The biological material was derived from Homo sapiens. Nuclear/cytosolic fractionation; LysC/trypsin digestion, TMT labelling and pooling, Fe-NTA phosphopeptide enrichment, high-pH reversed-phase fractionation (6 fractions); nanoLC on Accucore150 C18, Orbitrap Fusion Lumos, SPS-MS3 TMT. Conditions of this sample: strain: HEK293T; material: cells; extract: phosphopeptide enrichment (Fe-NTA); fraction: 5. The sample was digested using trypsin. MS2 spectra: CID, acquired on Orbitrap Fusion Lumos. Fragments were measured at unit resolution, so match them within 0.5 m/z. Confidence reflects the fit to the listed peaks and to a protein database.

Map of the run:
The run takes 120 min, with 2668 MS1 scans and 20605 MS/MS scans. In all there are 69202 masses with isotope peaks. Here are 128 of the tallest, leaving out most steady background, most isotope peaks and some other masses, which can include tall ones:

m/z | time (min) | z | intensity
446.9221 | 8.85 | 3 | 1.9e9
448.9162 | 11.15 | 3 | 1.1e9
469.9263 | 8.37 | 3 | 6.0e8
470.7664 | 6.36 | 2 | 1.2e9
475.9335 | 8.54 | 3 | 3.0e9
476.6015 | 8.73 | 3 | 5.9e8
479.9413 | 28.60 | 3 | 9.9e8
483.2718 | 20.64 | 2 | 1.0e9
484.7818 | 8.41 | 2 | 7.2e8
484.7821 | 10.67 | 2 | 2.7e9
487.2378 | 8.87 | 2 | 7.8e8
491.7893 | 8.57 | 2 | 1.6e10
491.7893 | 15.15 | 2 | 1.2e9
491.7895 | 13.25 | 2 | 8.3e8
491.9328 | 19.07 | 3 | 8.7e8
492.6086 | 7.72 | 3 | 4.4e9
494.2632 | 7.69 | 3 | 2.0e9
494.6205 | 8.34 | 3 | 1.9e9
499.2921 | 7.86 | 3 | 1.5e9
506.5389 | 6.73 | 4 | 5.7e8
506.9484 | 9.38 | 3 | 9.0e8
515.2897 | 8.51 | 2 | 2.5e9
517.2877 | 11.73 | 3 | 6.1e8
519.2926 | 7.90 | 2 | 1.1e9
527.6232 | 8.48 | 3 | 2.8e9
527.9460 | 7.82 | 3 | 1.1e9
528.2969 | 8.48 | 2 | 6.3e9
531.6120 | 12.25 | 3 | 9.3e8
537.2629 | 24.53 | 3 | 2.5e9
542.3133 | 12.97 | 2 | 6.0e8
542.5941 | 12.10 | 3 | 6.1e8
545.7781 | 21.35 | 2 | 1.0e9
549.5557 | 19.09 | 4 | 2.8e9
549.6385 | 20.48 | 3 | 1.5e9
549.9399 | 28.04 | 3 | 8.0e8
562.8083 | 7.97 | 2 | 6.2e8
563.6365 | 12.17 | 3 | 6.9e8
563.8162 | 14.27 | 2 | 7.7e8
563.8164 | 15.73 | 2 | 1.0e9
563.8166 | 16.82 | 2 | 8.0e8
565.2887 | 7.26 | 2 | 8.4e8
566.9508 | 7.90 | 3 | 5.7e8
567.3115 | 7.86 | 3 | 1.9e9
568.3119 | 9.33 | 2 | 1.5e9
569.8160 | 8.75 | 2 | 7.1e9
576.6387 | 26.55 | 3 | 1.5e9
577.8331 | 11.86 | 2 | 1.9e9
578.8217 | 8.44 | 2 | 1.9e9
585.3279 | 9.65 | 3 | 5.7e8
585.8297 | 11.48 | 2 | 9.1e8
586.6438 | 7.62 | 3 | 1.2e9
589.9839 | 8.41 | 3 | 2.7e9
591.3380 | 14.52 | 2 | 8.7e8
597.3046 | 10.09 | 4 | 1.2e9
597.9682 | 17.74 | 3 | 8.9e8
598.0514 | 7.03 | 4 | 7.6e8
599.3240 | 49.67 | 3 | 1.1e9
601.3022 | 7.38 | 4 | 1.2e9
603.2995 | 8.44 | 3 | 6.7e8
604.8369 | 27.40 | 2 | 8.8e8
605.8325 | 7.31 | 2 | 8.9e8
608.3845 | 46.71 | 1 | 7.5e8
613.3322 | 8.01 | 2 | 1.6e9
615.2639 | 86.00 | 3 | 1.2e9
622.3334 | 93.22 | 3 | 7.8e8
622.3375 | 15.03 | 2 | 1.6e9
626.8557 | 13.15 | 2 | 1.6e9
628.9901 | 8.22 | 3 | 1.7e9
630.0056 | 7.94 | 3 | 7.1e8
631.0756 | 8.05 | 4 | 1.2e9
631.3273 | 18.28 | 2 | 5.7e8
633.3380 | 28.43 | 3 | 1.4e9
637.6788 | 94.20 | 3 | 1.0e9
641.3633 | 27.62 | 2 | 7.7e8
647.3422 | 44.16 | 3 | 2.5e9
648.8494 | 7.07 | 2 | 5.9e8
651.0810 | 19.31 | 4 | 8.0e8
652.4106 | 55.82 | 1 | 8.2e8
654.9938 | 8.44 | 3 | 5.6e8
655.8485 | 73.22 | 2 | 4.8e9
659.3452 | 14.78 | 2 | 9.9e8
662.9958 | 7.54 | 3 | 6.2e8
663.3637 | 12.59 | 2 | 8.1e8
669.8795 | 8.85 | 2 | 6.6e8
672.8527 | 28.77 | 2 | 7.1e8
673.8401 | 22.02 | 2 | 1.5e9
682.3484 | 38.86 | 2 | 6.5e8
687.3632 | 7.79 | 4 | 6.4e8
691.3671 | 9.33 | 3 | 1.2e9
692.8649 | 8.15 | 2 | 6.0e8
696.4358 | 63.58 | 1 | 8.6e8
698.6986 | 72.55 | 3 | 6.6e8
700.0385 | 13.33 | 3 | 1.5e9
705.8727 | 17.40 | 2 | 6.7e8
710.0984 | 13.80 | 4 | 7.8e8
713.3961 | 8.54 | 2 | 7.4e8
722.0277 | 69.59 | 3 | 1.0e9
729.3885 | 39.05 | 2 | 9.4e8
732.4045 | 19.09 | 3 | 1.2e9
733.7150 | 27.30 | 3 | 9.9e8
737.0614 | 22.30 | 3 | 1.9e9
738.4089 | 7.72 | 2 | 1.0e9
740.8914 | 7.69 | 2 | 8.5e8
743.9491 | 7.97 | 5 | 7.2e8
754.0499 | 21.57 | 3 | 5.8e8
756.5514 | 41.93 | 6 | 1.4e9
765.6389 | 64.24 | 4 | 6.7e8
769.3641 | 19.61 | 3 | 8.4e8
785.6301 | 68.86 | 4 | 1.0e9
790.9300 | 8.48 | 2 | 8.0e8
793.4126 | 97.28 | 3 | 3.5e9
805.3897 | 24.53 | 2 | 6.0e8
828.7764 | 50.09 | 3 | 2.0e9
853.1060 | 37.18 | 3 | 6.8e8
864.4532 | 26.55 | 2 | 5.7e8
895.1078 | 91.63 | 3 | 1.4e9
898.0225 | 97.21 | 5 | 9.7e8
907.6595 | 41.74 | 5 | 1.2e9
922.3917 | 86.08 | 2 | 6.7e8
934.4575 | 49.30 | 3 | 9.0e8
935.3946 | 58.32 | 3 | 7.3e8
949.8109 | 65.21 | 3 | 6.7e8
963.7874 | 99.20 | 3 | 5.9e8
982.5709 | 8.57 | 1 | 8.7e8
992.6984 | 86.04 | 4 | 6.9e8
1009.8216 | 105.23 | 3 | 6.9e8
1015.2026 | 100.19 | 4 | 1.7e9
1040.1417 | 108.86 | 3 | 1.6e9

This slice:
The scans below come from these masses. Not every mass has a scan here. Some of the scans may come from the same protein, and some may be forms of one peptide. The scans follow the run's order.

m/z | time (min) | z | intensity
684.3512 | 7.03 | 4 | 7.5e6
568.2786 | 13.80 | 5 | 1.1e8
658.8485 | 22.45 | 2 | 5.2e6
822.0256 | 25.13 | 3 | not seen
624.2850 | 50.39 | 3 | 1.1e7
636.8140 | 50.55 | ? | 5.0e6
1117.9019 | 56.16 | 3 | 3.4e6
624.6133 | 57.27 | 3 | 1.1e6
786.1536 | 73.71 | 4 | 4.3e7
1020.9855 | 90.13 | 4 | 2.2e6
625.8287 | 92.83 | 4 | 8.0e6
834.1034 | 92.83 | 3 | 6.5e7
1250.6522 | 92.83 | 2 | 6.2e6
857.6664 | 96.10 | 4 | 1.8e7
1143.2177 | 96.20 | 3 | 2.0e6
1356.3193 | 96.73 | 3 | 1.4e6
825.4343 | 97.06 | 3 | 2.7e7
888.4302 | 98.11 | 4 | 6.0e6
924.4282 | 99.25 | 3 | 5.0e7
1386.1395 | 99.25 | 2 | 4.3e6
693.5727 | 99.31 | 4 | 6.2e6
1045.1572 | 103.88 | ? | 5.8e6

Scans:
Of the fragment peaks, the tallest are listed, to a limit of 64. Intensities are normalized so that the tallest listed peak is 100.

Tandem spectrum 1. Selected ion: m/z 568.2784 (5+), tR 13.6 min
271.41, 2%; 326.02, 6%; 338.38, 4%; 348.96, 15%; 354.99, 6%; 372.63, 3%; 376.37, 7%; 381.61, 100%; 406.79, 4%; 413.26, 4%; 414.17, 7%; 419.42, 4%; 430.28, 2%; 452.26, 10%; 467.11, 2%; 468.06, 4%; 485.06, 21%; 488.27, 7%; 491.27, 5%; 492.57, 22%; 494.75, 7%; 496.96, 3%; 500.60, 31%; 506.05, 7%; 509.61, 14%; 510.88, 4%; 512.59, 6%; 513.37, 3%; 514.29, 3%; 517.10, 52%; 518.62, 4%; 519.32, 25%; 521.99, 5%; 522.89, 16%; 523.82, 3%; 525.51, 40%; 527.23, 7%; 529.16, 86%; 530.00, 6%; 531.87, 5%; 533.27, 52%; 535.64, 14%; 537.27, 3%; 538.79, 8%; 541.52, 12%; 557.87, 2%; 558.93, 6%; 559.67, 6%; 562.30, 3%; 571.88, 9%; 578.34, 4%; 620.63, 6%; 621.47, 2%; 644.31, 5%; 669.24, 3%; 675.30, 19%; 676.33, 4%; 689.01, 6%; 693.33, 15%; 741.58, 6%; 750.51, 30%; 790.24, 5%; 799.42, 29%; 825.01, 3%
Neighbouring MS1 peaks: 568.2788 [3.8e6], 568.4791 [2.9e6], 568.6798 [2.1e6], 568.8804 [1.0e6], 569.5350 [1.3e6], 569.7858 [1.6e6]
Putative peptide: none found

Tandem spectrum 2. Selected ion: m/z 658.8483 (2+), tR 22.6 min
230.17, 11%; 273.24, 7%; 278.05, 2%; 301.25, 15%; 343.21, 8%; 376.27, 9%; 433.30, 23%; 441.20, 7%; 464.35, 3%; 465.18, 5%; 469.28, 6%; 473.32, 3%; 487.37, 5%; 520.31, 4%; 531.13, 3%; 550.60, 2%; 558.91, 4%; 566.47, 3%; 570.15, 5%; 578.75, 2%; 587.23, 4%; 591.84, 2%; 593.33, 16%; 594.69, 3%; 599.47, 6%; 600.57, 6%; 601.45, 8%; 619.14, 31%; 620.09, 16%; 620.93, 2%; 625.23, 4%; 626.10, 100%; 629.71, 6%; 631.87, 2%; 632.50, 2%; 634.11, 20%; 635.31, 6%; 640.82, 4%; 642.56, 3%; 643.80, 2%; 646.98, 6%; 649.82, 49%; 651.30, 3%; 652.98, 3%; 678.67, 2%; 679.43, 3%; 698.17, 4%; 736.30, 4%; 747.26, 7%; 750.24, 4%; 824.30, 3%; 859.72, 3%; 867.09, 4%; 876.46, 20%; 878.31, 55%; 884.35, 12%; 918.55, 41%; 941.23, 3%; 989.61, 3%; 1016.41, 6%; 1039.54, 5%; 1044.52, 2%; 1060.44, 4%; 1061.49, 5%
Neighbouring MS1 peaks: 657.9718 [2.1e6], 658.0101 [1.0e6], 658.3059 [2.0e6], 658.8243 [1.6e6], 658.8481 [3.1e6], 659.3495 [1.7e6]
Putative peptide: (tmt)-APAPLGAS(ph)PAR
How sure: 0.99
Source protein: Zinc finger protein ZXDC (ZXDC, Q2QGD7)
Peak annotations: 343.21 is y3 +PAR | 376.27 is y7 2+ | 1016.41 is y10 +PAP | 301.25 is b1 +(tmt)-A | 469.28 is b3 +PA | 566.47 is b4 +P | 679.43 is b5 +L | 736.30 is b6 +G | 918.55 is y10-H3PO4 | 876.46 is b8-H3PO4 | 1044.52 is b10-H3PO4 | 273.24 is a1 | 649.82 is parent-H2O 2+

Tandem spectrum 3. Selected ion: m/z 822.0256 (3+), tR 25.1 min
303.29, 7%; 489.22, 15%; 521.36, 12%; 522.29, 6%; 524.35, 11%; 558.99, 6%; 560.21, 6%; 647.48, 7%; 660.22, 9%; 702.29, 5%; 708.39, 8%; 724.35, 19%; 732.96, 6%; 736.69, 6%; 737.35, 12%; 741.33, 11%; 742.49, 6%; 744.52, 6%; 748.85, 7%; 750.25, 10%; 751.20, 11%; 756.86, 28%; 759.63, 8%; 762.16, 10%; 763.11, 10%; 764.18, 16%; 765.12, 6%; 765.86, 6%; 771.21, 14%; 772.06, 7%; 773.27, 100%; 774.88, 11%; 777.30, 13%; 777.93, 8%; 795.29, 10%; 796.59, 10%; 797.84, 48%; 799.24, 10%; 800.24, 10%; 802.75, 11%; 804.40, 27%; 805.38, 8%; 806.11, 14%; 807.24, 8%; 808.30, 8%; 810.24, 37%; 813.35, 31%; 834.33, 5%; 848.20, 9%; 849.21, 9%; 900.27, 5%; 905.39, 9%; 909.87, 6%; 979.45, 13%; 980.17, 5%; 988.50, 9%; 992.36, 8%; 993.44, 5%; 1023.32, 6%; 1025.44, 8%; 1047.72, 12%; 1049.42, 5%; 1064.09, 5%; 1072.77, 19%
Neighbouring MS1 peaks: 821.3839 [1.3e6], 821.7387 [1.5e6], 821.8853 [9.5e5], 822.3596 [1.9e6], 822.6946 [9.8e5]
Putative peptide: (tmt)-MSPMGTASGSNS(ph)PTSDSASVQR
How sure: 0.85
Runners-up: (tmt)-MSPMGTASGS(ph)NSPTSDSASVQR, probability 0.10
Source protein: AN1-type zinc finger protein 5 (ZFAND5, O76080)
Peak annotations, taking the likeliest candidate: 303.29 is y2 +QR | 489.22 is y4 +SV | 560.21 is y5 +A | 647.48 is y6 +S | 762.16 is y7 +D | 849.21 is y8 +S | 1047.72 is y10 +PT | 524.35 is y10 2+ | 708.39 is y13 2+ +SNS(ph) | 834.33 is b6 | 905.39 is b7 +A | 992.36 is b8 +S | 1049.42 is b9 +G | 988.50 is b18 2+ | 558.99 is y11-H3PO4 2+ | 660.22 is b12-H3PO4 2+ | 748.85 is b13-H2O 2+ | 759.63 is b14-H3PO4 2+ | 979.45 is b18-H2O 2+ | 993.44 is b8 13C

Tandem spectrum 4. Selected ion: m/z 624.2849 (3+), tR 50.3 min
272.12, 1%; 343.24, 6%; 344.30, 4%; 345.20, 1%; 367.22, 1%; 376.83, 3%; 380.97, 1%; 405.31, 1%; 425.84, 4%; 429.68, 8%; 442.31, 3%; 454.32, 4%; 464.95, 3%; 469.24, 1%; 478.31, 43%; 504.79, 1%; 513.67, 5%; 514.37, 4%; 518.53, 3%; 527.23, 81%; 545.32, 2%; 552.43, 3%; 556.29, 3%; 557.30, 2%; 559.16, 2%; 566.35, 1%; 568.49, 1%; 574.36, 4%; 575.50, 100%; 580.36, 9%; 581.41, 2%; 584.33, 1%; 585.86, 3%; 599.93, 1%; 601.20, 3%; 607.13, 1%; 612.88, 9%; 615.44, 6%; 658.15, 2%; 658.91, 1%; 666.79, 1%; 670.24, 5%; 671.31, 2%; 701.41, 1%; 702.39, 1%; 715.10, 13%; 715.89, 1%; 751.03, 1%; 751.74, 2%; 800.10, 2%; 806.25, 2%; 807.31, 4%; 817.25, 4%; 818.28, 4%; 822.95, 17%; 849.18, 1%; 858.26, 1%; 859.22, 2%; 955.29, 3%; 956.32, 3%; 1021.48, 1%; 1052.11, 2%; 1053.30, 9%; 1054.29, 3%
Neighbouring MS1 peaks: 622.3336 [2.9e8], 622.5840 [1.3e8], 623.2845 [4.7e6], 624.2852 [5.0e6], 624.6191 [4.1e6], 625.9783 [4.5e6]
Putative peptide: (tmt)-HNSS(ph)DGFFNNGPLR
How sure: 0.65
Runners-up: (tmt)-HNS(ph)SDGFFNNGPLR, probability 0.30
Source protein: Vasculin-like protein 1 (GPBP1L1, Q9HC44)
Peak annotations, taking the likeliest candidate: 442.31 is y4 | 556.29 is y5 +N | 670.24 is y6 +N | 817.25 is y7 +F | 527.23 is b7 2+ | 601.20 is b8 2+ +F | 715.10 is b10 2+ +NN | 376.83 is b5-H3PO4 2+ | 478.31 is b7-H3PO4 2+ | 552.43 is b8-H3PO4 2+ | 800.10 is b13-H3PO4 2+ | 671.31 is y6 13C

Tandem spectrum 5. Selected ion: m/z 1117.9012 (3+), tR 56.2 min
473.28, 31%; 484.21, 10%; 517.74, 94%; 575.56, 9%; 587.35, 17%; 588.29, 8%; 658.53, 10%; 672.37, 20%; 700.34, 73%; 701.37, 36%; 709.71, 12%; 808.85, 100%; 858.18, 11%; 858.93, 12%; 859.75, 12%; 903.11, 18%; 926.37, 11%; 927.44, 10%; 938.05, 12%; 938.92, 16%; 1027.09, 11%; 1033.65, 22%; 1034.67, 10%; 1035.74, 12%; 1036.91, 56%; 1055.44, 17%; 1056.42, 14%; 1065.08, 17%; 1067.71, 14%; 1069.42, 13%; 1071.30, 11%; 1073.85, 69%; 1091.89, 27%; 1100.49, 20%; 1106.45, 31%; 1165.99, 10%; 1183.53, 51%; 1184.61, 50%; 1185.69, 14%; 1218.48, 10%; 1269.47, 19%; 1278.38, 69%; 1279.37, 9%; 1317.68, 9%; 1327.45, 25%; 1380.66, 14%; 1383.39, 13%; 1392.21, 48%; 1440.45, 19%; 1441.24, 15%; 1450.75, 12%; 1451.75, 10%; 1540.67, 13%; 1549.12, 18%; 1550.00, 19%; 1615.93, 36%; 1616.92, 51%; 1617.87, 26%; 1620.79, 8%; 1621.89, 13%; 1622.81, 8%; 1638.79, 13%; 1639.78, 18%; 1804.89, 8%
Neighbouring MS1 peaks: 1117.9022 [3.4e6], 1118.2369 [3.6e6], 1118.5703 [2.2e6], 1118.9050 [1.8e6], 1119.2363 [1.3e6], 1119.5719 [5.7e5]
Putative peptide: (tmt)-AGDNIPEEQPVASTPTTVS(ph)DGENK(tmt)K(tmt)
How sure: 0.40
Runners-up: (tmt)-AGDNIPEEQPVASTPTT(ph)VSDGENK(tmt)K(tmt), probability 0.20; (tmt)-AGDNIPEEQPVASTPT(ph)TVSDGENK(tmt)K(tmt), probability 0.20; (tmt)-AGDNIPEEQPVAST(ph)PTTVSDGENK(tmt)K(tmt), probability 0.15
Source protein: Thioredoxin-related transmembrane protein 2 (TMX2, Q9Y320)
Peak annotations, taking the likeliest candidate: 1033.65 is y5 | 1616.92 is y10 | 1036.91 is y15 2+ | 1278.38 is y19 2+ | 1383.39 is y21 2+ +IP | 1440.45 is y22 2+ +N | 473.28 is b3 +(tmt)-AGD | 587.35 is b4 +N | 700.34 is b5 +I | 926.37 is b7 +PE | 1055.44 is b8 +E | 1183.53 is b9 +Q | 1450.75 is b12 +PVA | 1638.79 is b14 +ST | 1615.93 is y11-H3PO4 | 938.05 is y14-H3PO4 2+ | 1317.68 is y20-H2O 2+ | 1620.79 is b14-H2O | 672.37 is a5 | 658.53 is y7 2+ or y14 3+ | 808.85 is y10 2+ or y11-H3PO4 2+ | 588.29 is b4 13C | 701.37 is b5 13C | 1034.67 is y5 13C | 1451.75 is b12 13C | 1617.87 is y10 13C

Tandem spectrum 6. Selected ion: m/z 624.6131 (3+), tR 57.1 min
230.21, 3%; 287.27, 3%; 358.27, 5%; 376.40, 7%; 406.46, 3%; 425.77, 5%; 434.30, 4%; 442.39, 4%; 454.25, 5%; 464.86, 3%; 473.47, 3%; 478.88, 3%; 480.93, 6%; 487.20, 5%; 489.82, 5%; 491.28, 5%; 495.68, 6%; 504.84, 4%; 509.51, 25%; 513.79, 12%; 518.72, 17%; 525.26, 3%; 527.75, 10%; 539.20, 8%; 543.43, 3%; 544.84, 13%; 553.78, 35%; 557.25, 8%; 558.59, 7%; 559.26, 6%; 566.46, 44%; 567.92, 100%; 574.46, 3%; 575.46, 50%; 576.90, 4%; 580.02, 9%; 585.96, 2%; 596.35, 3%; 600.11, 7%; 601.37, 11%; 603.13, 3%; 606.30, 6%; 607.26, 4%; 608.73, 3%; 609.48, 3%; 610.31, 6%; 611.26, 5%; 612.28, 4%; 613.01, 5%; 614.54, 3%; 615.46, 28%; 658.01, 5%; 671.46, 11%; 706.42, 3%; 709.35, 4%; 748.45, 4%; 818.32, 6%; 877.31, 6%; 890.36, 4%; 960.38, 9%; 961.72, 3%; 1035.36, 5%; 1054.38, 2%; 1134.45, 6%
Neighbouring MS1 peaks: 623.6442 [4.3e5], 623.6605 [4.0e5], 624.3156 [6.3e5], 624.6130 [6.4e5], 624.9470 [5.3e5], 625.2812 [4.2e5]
Putative peptide: no peptide assigned

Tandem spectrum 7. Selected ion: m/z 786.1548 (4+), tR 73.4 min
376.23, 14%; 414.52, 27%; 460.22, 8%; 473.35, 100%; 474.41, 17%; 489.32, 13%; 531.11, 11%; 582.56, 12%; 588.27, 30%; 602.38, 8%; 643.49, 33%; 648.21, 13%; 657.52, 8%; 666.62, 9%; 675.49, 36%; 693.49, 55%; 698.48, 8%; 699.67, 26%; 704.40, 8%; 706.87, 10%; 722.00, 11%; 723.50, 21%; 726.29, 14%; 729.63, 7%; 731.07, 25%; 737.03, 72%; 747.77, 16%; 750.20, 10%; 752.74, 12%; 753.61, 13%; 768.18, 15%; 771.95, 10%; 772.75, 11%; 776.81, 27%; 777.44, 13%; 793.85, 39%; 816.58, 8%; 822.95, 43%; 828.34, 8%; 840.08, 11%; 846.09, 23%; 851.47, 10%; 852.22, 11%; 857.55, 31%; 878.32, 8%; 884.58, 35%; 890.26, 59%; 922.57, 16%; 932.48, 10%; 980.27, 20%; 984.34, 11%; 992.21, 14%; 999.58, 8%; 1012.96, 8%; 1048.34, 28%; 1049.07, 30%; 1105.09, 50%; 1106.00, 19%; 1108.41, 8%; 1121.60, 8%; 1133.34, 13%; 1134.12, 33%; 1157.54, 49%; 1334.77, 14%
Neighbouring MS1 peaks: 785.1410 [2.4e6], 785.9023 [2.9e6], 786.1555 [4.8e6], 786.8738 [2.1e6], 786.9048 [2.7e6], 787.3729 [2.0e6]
Putative peptide: (tmt)-QK(tmt)EDVEVVGGS(ph)DGEGAIGLSSDPK(tmt) at M+1
How sure: 0.95
Source protein: Anaphase-promoting complex subunit CDC26 (CDC26, Q8NHZ8)
Peak annotations: 376.23 is y1 +K(tmt) | 473.35 is y2 +P | 588.27 is y3 +D | 675.49 is y4 +S | 932.48 is y7 +GLS | 878.32 is y16 2+ | 693.49 is b8 2+ | 722.00 is b9 2+ +G | 984.34 is b14 2+ | 1012.96 is b15 2+ +G | 1105.09 is b17 2+ +AI | 1334.77 is b22 2+ | 698.48 is b2-NH3 | 999.58 is b16-H3PO4 2+ | 816.58 is a3 | 474.41 is y2 13C

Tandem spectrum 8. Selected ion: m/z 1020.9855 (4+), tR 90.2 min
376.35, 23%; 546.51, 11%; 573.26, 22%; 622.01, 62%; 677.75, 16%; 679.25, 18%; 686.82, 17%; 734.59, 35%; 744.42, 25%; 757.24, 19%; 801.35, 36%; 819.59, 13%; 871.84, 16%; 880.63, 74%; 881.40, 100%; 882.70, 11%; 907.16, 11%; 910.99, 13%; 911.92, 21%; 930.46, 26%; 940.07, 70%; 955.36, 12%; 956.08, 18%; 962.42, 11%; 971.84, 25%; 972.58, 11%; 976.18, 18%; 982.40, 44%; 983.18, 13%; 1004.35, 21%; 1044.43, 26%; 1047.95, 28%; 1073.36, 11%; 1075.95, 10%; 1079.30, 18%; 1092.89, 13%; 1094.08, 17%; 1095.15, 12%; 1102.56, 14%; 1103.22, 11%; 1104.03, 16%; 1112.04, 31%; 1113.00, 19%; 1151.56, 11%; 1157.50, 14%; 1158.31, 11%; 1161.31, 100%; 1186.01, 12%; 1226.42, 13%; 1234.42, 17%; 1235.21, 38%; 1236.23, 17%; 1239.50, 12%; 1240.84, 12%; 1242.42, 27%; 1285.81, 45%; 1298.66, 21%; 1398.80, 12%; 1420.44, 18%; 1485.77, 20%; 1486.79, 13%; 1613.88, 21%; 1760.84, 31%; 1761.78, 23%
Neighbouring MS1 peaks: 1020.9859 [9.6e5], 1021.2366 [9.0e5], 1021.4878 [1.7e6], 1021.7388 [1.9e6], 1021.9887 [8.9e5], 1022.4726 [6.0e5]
Putative peptide: (tmt)-EVDPSTGELQSLQM(ox)PESEGPSS(ph)LDPSQEGPTGLK(tmt)
How sure: 0.45
Runners-up: (tmt)-EVDPSTGELQSLQM(ox)PESEGPS(ph)SLDPSQEGPTGLK(tmt), probability 0.40; (tmt)-EVDPSTGELQSLQM(ox)PES(ph)EGPSSLDPSQEGPTGLK(tmt), probability 0.10
Source protein: Sequestosome-1 (SQSTM1, Q13501)
Peak annotations, taking the likeliest candidate: 376.35 is y1 +K(tmt) | 546.51 is y3 +GL | 744.42 is y5 +PT | 801.35 is y6 +G | 930.46 is y7 +E | 1242.42 is y10 +PSQ | 622.01 is y10 2+ | 679.25 is y11 2+ +D | 819.59 is y13 2+ +S(ph)L | 940.07 is y16 2+ +GPS | 1004.35 is y17 2+ +E | 1047.95 is y18 2+ +S | 1161.31 is y20 2+ +PE | 1234.42 is y21 2+ +M(ox) | 1298.66 is y22 2+ +Q | 1398.80 is y24 2+ +SL | 573.26 is b3 +(tmt)-EVD | 757.24 is b5 +PS | 1044.43 is b8 +TGE | 1157.50 is b9 +L | 1285.81 is b10 +Q | 1485.77 is b12 +SL | 1760.84 is b14 +QM(ox) | 1420.44 is b24 2+ | 1112.04 is y20-H3PO4 2+ or y19 2+ | 1613.88 is b13 or y29-H3PO4 2+ | 1158.31 is b9 13C | 1486.79 is b12 13C | 1761.78 is b14 13C

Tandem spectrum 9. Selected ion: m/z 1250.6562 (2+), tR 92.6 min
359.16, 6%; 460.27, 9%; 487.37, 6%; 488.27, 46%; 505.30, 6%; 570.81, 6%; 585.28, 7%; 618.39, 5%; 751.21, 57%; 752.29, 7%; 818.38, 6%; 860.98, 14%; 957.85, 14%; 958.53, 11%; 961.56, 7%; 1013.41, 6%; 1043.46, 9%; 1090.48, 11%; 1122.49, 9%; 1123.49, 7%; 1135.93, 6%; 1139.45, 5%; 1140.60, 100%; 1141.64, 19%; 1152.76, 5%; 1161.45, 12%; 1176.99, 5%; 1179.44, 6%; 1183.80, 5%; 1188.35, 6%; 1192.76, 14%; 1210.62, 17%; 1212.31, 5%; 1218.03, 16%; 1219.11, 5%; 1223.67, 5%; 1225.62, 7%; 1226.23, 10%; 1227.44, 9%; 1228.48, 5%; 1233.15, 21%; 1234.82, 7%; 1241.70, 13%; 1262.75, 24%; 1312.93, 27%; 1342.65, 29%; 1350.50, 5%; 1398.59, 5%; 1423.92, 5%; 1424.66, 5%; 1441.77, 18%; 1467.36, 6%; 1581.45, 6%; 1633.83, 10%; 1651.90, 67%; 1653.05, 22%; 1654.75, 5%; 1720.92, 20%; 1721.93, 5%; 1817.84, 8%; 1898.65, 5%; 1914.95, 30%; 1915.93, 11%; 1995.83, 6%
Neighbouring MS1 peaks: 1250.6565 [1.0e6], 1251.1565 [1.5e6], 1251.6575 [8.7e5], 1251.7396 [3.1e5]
Putative peptide: (tmt)-EEPPS(ph)PIEATPPQSLLEK(tmt)
How sure: 0.99
Source protein: Lysine-specific demethylase PHF2 (PHF2, O75151)
Peak annotations: 505.30 is y2 +EK(tmt) | 618.39 is y3 +L | 818.38 is y5 +SL | 1043.46 is y7 +PQ | 1140.60 is y8 +P | 1241.70 is y9 +T | 1312.93 is y10 +A | 1441.77 is y11 +E | 1651.90 is y13 +PI | 1915.93 is y15 +PS(ph) | 488.27 is b2 +(tmt)-EE | 585.28 is b3 +P | 1188.35 is b8 | 1995.83 is b16 | 487.37 is y2-H2O | 1223.67 is y9-H2O | 1424.66 is y11-NH3 | 1633.83 is y13-H2O | 1720.92 is y14-H3PO4 | 860.98 is y14-H3PO4 2+ | 1817.84 is y15-H3PO4 | 1914.95 is y16-H3PO4 | 751.21 is b5-H3PO4 | 961.56 is b7-H3PO4 | 1090.48 is b8-H3PO4 | 1161.45 is b9-H3PO4 | 1262.75 is b10-H3PO4 | 1342.65 is b10-H2O | 460.27 is a2 | 1654.75 is a13 | 958.53 is y15 2+ or y16-H3PO4 2+ | 752.29 is b5-H3PO4 13C | 1141.64 is y8 13C | 1653.05 is y13 13C | 1721.93 is y14-H3PO4 13C

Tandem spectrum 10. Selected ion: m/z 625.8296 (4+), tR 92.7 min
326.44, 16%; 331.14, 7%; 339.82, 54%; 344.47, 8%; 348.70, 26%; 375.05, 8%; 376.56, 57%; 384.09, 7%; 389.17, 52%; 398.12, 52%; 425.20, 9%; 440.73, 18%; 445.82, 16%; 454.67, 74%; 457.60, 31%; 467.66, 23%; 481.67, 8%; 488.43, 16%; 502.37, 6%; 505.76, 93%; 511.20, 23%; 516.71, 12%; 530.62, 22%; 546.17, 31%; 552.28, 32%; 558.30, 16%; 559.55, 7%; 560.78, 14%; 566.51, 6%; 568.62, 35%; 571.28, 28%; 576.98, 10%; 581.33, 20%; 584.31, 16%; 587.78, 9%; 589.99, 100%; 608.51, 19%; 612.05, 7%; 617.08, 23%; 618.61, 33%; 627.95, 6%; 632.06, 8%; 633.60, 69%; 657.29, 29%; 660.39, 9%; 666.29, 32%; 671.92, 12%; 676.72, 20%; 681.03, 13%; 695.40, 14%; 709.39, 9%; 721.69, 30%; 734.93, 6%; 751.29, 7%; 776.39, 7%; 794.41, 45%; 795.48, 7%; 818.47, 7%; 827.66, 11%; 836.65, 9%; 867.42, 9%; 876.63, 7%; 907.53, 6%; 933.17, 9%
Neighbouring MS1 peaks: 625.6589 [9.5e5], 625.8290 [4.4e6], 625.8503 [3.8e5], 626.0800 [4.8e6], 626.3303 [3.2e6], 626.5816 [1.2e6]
Same neutral mass as scan 9, in a different charge state and at about the same time. Recurring here: that scan's b2, y2 and y3.
Putative peptide: (tmt)-EEPPS(ph)PIEATPPQSLLEK(tmt)
How sure: 0.98
Source protein: Lysine-specific demethylase PHF2 (PHF2, O75151)
Peak annotations: 376.56 is y1 +K(tmt) | 505.76 is y2 +E | 618.61 is y3 +L | 571.28 is y8 2+ | 657.29 is y10 2+ +AT | 721.69 is y11 2+ +E | 488.43 is b2 +(tmt)-EE | 632.06 is b10-H3PO4 2+ | 836.65 is b14-H3PO4 2+ | 876.63 is b14-H2O 2+

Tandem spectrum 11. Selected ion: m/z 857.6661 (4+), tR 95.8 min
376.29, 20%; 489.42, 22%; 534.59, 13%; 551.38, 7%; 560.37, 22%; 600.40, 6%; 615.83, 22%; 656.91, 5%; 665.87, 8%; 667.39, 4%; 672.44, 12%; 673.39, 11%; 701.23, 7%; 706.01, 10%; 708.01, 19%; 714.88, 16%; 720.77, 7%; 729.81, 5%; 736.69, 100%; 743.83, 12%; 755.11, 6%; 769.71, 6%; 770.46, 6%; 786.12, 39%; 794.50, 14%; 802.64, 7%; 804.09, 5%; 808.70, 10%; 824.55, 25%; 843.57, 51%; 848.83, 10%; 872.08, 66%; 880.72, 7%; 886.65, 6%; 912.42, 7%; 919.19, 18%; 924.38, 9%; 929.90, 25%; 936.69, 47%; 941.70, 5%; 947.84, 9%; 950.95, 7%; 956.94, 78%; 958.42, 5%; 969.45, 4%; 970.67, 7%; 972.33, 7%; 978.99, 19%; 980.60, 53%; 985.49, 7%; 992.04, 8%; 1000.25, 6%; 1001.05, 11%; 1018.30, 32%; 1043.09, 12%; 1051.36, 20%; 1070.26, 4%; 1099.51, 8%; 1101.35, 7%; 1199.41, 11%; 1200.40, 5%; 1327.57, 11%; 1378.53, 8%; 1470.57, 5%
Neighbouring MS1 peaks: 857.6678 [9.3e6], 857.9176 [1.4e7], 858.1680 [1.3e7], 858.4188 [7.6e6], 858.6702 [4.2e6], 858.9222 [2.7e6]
Putative peptide: (tmt)-SVGDES(ph)WEQTQEGDVGALYHEQLALK(tmt)
How sure: 0.70
Runners-up: (tmt)-S(ph)VGDESWEQTQEGDVGALYHEQLALK(tmt), probability 0.25
Source protein: Small subunit processome component 20 homolog (UTP20, O75691)
Peak annotations, taking the likeliest candidate: 376.29 is y1 +K(tmt) | 489.42 is y2 +L | 560.37 is y3 +A | 534.59 is y7 2+ | 672.44 is y9 2+ +LY | 708.01 is y10 2+ +A | 736.69 is y11 2+ +G | 786.12 is y12 2+ +V | 843.57 is y13 2+ +D | 936.69 is y15 2+ +EG | 1051.36 is y17 2+ +TQ | 701.23 is y17 3+ | 743.83 is y18 3+ +Q | 848.83 is y20 3+ +WE | 947.84 is y22 3+ +ES(ph) | 1199.41 is b8 | 1327.57 is b9 +Q | 714.88 is b10 2+ +T | 978.99 is b15 2+ | 1043.09 is b17 2+ +GA | 1099.51 is b18 2+ +L | 1378.53 is b22 2+ | 880.72 is b14-H3PO4 2+ | 958.42 is b16-H3PO4 2+ | 872.08 is b13 2+ or y14 2+ | 1200.40 is b8 13C

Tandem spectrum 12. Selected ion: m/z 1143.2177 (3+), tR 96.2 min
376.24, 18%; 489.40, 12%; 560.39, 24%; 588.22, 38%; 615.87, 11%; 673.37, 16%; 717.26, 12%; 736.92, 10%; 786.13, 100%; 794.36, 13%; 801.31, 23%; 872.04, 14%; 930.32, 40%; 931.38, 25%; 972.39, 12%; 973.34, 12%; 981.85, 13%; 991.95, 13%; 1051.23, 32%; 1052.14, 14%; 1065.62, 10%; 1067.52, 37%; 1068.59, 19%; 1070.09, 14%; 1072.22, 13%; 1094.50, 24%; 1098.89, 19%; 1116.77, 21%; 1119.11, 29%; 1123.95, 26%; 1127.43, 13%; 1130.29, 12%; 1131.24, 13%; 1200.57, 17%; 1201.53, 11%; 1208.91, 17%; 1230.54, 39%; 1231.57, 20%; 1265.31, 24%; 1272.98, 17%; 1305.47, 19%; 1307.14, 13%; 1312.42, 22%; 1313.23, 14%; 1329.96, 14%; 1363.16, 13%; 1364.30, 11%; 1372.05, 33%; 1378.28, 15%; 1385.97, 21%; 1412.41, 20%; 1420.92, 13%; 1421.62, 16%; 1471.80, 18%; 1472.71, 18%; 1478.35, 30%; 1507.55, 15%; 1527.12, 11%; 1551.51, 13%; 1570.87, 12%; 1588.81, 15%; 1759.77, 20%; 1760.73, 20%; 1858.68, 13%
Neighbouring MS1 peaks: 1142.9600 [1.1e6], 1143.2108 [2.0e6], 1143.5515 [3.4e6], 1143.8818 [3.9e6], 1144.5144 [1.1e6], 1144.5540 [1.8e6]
Putative peptide: (tmt)-SVGDES(ph)WEQTQEGDVGALYHEQLALK(tmt)
How sure: 0.60
Runners-up: (tmt)-SVGDESWEQT(ph)QEGDVGALYHEQLALK(tmt), probability 0.40
Source protein: Small subunit processome component 20 homolog (UTP20, O75691)
Peak annotations, taking the likeliest candidate: 376.24 is y1 +K(tmt) | 489.40 is y2 +L | 560.39 is y3 +A | 673.37 is y4 +L | 801.31 is y5 +Q | 930.32 is y6 +E | 1067.52 is y7 +H | 1230.54 is y8 +Y | 615.87 is y8 2+ | 1471.80 is y11 +GAL | 1570.87 is y12 +V | 1051.23 is y17 2+ | 1272.98 is y20 2+ +WEQ | 1478.35 is y23 2+ +DES(ph) | 588.22 is b4 | 717.26 is b5 +E | 1378.28 is b22 2+ | 1527.12 is b25 2+ +LAL | 1307.14 is y21-H3PO4 2+ | 1372.05 is y22-H3PO4 2+ | 972.39 is b7-H3PO4 | 1858.68 is b15-H3PO4 | 1200.57 is b20-H3PO4 2+ | 1265.31 is b21-H3PO4 2+ | 786.13 is y12 2+ or b6-H3PO4 | 872.04 is y14 2+ or b13 2+ | 1420.92 is y22 2+ or b24-H3PO4 2+ | 931.38 is y6 13C | 1068.59 is y7 13C | 1231.57 is y8 13C | 1472.71 is y11 13C

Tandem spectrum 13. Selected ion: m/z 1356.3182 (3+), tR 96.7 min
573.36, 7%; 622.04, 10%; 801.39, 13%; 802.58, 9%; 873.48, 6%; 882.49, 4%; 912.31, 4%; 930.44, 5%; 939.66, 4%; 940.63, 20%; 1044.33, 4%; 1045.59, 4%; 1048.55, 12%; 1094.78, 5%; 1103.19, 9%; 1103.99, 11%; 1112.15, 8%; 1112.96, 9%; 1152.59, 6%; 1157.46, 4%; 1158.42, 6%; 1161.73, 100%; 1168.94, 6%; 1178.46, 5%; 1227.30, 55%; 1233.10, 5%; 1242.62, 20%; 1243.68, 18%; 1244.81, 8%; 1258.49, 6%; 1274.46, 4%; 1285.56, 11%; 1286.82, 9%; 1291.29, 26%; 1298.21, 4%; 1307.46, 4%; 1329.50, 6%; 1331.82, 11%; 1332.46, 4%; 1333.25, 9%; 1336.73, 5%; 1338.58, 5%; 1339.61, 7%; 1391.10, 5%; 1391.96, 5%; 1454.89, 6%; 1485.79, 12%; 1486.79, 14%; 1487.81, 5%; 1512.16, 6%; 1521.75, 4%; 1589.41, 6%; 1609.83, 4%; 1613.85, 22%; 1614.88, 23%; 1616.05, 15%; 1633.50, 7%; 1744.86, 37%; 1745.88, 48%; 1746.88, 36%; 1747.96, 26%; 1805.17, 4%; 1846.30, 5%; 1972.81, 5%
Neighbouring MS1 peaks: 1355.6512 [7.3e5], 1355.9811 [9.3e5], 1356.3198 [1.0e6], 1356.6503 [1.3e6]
Putative peptide: (tmt)-EVDPSTGELQSLQMPESEGPS(ph)SLDPSQ(deam)EGPTGLK(tmt) at M+1
How sure: 0.60
Runners-up: (tmt)-EVDPSTGELQSLQMPESEGPS(ph)SLDPSQEGPTGLK(tmt) at M+2, probability 0.10; (tmt)-EVDPSTGELQSLQMPESEGPSS(ph)LDPSQEGPTGLK(tmt) at M+2, probability 0.10; (tmt)-EVDPSTGELQSLQMPES(ph)EGPSSLDPSQEGPTGLK(tmt) at M+2, probability 0.05; other, probability 0.15
Source protein: Sequestosome-1 (SQSTM1, Q13501)
Peak annotations, taking the likeliest candidate: 801.39 is y6 | 930.44 is y7 +E | 1243.68 is y10 +PSQ(deam) | 940.63 is y16 2+ | 1048.55 is y18 2+ +SE | 1112.96 is y19 2+ +E | 1161.73 is y20 2+ +P | 1227.30 is y21 2+ +M | 1291.29 is y22 2+ +Q | 1391.10 is y24 2+ +SL | 573.36 is b3 +(tmt)-EVD | 1157.46 is b9 | 1285.56 is b10 +Q | 1485.79 is b12 +SL | 1613.85 is b13 +Q | 1744.86 is b14 +M | 1298.21 is b22 2+ | 1103.99 is y19-H2O 2+ | 1152.59 is y20-H2O 2+ | 1338.58 is y23-H2O 2+ | 1244.81 is y10 13C | 1614.88 is b13 13C | 1745.88 is b14 13C

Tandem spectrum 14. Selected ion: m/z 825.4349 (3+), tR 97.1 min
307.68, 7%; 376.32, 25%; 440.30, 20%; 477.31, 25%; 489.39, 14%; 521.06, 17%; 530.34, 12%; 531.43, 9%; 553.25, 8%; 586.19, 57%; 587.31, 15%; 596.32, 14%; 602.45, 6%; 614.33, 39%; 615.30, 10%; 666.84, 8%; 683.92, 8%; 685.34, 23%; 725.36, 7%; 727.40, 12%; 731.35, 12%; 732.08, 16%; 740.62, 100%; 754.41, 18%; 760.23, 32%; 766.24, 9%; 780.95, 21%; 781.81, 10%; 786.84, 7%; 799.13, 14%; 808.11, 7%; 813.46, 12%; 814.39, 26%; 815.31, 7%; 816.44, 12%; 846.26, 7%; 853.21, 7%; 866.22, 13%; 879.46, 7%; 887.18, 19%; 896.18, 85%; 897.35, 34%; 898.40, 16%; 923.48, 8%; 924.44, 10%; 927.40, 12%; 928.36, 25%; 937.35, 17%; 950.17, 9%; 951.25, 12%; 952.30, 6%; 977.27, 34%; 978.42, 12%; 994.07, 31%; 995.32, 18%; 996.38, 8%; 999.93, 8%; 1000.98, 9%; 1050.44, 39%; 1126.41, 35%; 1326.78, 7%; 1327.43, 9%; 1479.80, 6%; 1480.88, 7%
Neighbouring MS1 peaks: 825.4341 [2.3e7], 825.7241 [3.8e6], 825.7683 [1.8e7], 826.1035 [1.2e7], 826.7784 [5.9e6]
Putative peptide: (tmt)-ESAS(ph)PTIPNLDLLEAHTK(tmt)
How sure: 0.80
Runners-up: (tmt)-ES(ph)ASPTIPNLDLLEAHTK(tmt), probability 0.15
Source protein: Lysine-specific demethylase PHF2 (PHF2, O75151)
Peak annotations, taking the likeliest candidate: 376.32 is y1 +K(tmt) | 477.31 is y2 +T | 614.33 is y3 +H | 307.68 is y3 2+ | 685.34 is y4 +A | 814.39 is y5 +E | 927.40 is y6 +L | 521.06 is y7 2+ +L | 1479.80 is y11 | 740.62 is y11 2+ | 896.18 is y14 2+ +PTI | 995.32 is b7 | 999.93 is b16 2+ | 1050.44 is b17 2+ +T | 596.32 is y3-H2O | 731.35 is y11-H2O 2+ | 586.19 is b4-H3PO4 | 977.27 is b7-H2O | 725.36 is b12-H3PO4 2+ | 846.26 is b14-H3PO4 2+ | 1000.98 is b17-H3PO4 2+ | 587.31 is b4-H3PO4 13C | 615.30 is y3 13C | 815.31 is y5 13C | 978.42 is b7-H2O 13C | 996.38 is b7 13C | 1480.88 is y11 13C

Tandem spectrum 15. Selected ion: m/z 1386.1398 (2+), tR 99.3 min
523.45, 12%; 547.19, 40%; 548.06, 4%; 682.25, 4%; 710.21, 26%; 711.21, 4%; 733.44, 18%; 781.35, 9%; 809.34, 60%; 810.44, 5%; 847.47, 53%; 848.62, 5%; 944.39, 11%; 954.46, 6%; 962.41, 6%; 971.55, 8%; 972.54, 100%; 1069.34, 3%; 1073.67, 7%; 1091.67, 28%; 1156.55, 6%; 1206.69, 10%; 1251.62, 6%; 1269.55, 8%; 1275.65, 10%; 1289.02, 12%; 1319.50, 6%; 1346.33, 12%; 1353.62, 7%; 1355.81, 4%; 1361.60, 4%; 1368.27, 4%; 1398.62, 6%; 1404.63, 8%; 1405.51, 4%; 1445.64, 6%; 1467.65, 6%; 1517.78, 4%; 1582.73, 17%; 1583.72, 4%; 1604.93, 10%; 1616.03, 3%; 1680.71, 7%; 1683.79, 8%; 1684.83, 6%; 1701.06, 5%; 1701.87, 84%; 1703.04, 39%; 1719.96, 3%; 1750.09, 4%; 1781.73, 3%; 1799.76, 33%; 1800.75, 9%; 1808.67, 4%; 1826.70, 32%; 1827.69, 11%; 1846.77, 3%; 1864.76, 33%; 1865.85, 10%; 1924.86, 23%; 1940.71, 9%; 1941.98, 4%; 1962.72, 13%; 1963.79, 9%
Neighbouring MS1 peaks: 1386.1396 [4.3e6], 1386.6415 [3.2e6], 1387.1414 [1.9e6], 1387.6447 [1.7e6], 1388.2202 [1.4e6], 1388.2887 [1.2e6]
Putative peptide: (tmt)-DSDYVYPSLES(ph)DEDNPIFK(tmt)
How sure: 0.99
Source protein: Lysine-specific demethylase PHF2 (PHF2, O75151)
Peak annotations: 523.45 is y2 +FK(tmt) | 733.44 is y4 +PI | 847.47 is y5 +N | 962.41 is y6 +D | 1091.67 is y7 +E | 1206.69 is y8 +D | 1799.76 is y13 | 1962.72 is y14 +Y | 547.19 is b3 +(tmt)-DSD | 710.21 is b4 +Y | 809.34 is b5 +V | 972.54 is b6 +Y | 1069.34 is b7 +P | 1156.55 is b8 +S | 1269.55 is b9 +L | 1398.62 is b10 +E | 1680.71 is b12 +S(ph)D | 1924.86 is b14 +ED | 1073.67 is y7-H2O | 1275.65 is y9-H3PO4 | 1404.63 is y10-H3PO4 | 1517.78 is y11-H3PO4 | 1604.93 is y12-H3PO4 | 1701.87 is y13-H3PO4 | 1864.76 is y14-H3PO4 | 954.46 is b6-H2O | 1251.62 is b9-H2O | 1467.65 is b11-H3PO4 | 1582.73 is b12-H3PO4 | 1826.70 is b14-H3PO4 | 1940.71 is b15-H3PO4 | 682.25 is a4 | 781.35 is a5 | 944.39 is a6 | 548.06 is b3 13C | 711.21 is b4 13C | 810.44 is b5 13C | 848.62 is y5 13C | 1405.51 is y10-H3PO4 13C | 1583.72 is b12-H3PO4 13C | 1703.04 is y13-H3PO4 13C | 1800.75 is y13 13C | 1827.69 is b14-H3PO4 13C | 1865.85 is y14-H3PO4 13C | 1963.79 is y14 13C

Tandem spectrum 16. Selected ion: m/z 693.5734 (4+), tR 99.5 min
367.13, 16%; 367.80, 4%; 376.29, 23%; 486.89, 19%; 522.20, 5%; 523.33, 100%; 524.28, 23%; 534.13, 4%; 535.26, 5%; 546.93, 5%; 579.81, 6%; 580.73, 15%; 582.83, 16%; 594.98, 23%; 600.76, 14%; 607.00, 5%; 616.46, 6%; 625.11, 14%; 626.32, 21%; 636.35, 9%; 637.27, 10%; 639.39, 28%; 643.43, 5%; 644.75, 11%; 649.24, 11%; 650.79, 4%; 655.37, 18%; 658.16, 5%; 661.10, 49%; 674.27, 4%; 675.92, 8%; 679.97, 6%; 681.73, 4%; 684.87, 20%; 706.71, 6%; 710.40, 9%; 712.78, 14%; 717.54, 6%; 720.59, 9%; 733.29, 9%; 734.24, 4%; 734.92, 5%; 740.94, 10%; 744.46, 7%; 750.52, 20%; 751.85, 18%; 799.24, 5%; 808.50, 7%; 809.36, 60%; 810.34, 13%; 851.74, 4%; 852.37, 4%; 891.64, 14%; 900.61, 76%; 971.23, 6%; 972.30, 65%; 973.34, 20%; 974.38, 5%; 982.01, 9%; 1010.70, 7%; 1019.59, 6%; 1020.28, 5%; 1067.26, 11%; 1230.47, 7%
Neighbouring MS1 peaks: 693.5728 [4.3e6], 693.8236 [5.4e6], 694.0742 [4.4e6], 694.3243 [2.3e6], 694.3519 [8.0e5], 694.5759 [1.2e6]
The same neutral mass as scan 15, in a different charge state and at about the same time. Shared peaks include scan 15's b4, b5, b6, y2 and y4.
Putative peptide: (tmt)-DSDYVYPSLES(ph)DEDNPIFK(tmt)
How sure: 0.55
Runners-up: (tmt)-DSDYVYPS(ph)LESDEDNPIFK(tmt), probability 0.40
Source protein: Lysine-specific demethylase PHF2 (PHF2, O75151)
Peak annotations, taking the likeliest candidate: 376.29 is y1 +K(tmt) | 523.33 is y2 +F | 636.35 is y3 +I | 733.29 is y4 +P | 367.13 is y4 2+ | 751.85 is y10 2+ | 808.50 is y11 2+ +L | 900.61 is y13 2+ +PS | 982.01 is y14 2+ +Y | 710.40 is b4 | 809.36 is b5 +V | 972.30 is b6 +Y | 486.89 is b6 2+ | 891.64 is y13-H2O 2+ | 626.32 is b9-H2O 2+ | 1019.59 is b16-H3PO4 2+ | 524.28 is y2 13C | 810.34 is b5 13C | 973.34 is b6 13C

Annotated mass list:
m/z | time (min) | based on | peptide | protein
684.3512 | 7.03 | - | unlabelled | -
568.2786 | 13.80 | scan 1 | unlabelled | -
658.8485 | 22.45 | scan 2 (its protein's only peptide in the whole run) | (tmt)-APAPLGAS(ph)PAR | ZXDC (rests on one peptide)
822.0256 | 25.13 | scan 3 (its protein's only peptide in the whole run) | (tmt)-MSPMGTASGSNS(ph)PTSDSASVQR (site uncertain) | ZFAND5 (rests on one peptide)
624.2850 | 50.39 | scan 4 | (tmt)-HNSS(ph)DGFFNNGPLR (site uncertain) | GPBP1L1
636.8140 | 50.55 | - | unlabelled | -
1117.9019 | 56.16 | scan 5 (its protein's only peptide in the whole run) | (tmt)-AGDNIPEEQPVASTPTTVS(ph)DGENK(tmt)K(tmt) (site uncertain) | TMX2 (rests on one peptide)
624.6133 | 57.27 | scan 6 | unlabelled | -
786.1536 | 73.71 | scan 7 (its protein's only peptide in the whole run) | (tmt)-QK(tmt)EDVEVVGGS(ph)DGEGAIGLSSDPK(tmt) at M+1 | CDC26 (rests on one peptide)
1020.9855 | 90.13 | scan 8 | (tmt)-EVDPSTGELQSLQM(ox)PESEGPSS(ph)LDPSQEGPTGLK(tmt) (site uncertain) | SQSTM1
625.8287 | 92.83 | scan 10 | (tmt)-EEPPS(ph)PIEATPPQSLLEK(tmt) | PHF2
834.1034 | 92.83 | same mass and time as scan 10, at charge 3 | (tmt)-EEPPS(ph)PIEATPPQSLLEK(tmt) | PHF2
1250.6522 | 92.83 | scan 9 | (tmt)-EEPPS(ph)PIEATPPQSLLEK(tmt) | PHF2
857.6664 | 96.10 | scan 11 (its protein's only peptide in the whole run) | (tmt)-SVGDES(ph)WEQTQEGDVGALYHEQLALK(tmt) (site uncertain) | UTP20 (rests on one peptide)
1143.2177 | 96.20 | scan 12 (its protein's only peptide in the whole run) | (tmt)-SVGDES(ph)WEQTQEGDVGALYHEQLALK(tmt) (site uncertain) | UTP20 (rests on one peptide)
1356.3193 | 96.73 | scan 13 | (tmt)-EVDPSTGELQSLQMPESEGPS(ph)SLDPSQ(deam)EGPTGLK(tmt) at M+1 (modification uncertain) | SQSTM1
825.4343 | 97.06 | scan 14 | (tmt)-ESAS(ph)PTIPNLDLLEAHTK(tmt) (site uncertain) | PHF2
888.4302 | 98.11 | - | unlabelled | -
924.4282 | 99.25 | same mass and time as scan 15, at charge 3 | (tmt)-DSDYVYPSLES(ph)DEDNPIFK(tmt) | PHF2
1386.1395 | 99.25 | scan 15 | (tmt)-DSDYVYPSLES(ph)DEDNPIFK(tmt) | PHF2
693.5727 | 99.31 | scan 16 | (tmt)-DSDYVYPSLES(ph)DEDNPIFK(tmt) (site uncertain) | PHF2
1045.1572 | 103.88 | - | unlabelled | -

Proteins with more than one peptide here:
- Scans 9, 10, 14, 15 and 16: 3 peptides of Lysine-specific demethylase PHF2 (PHF2, O75151). These scans cover residues 470-487, 536-553 and 872-890 of its 1096 residues.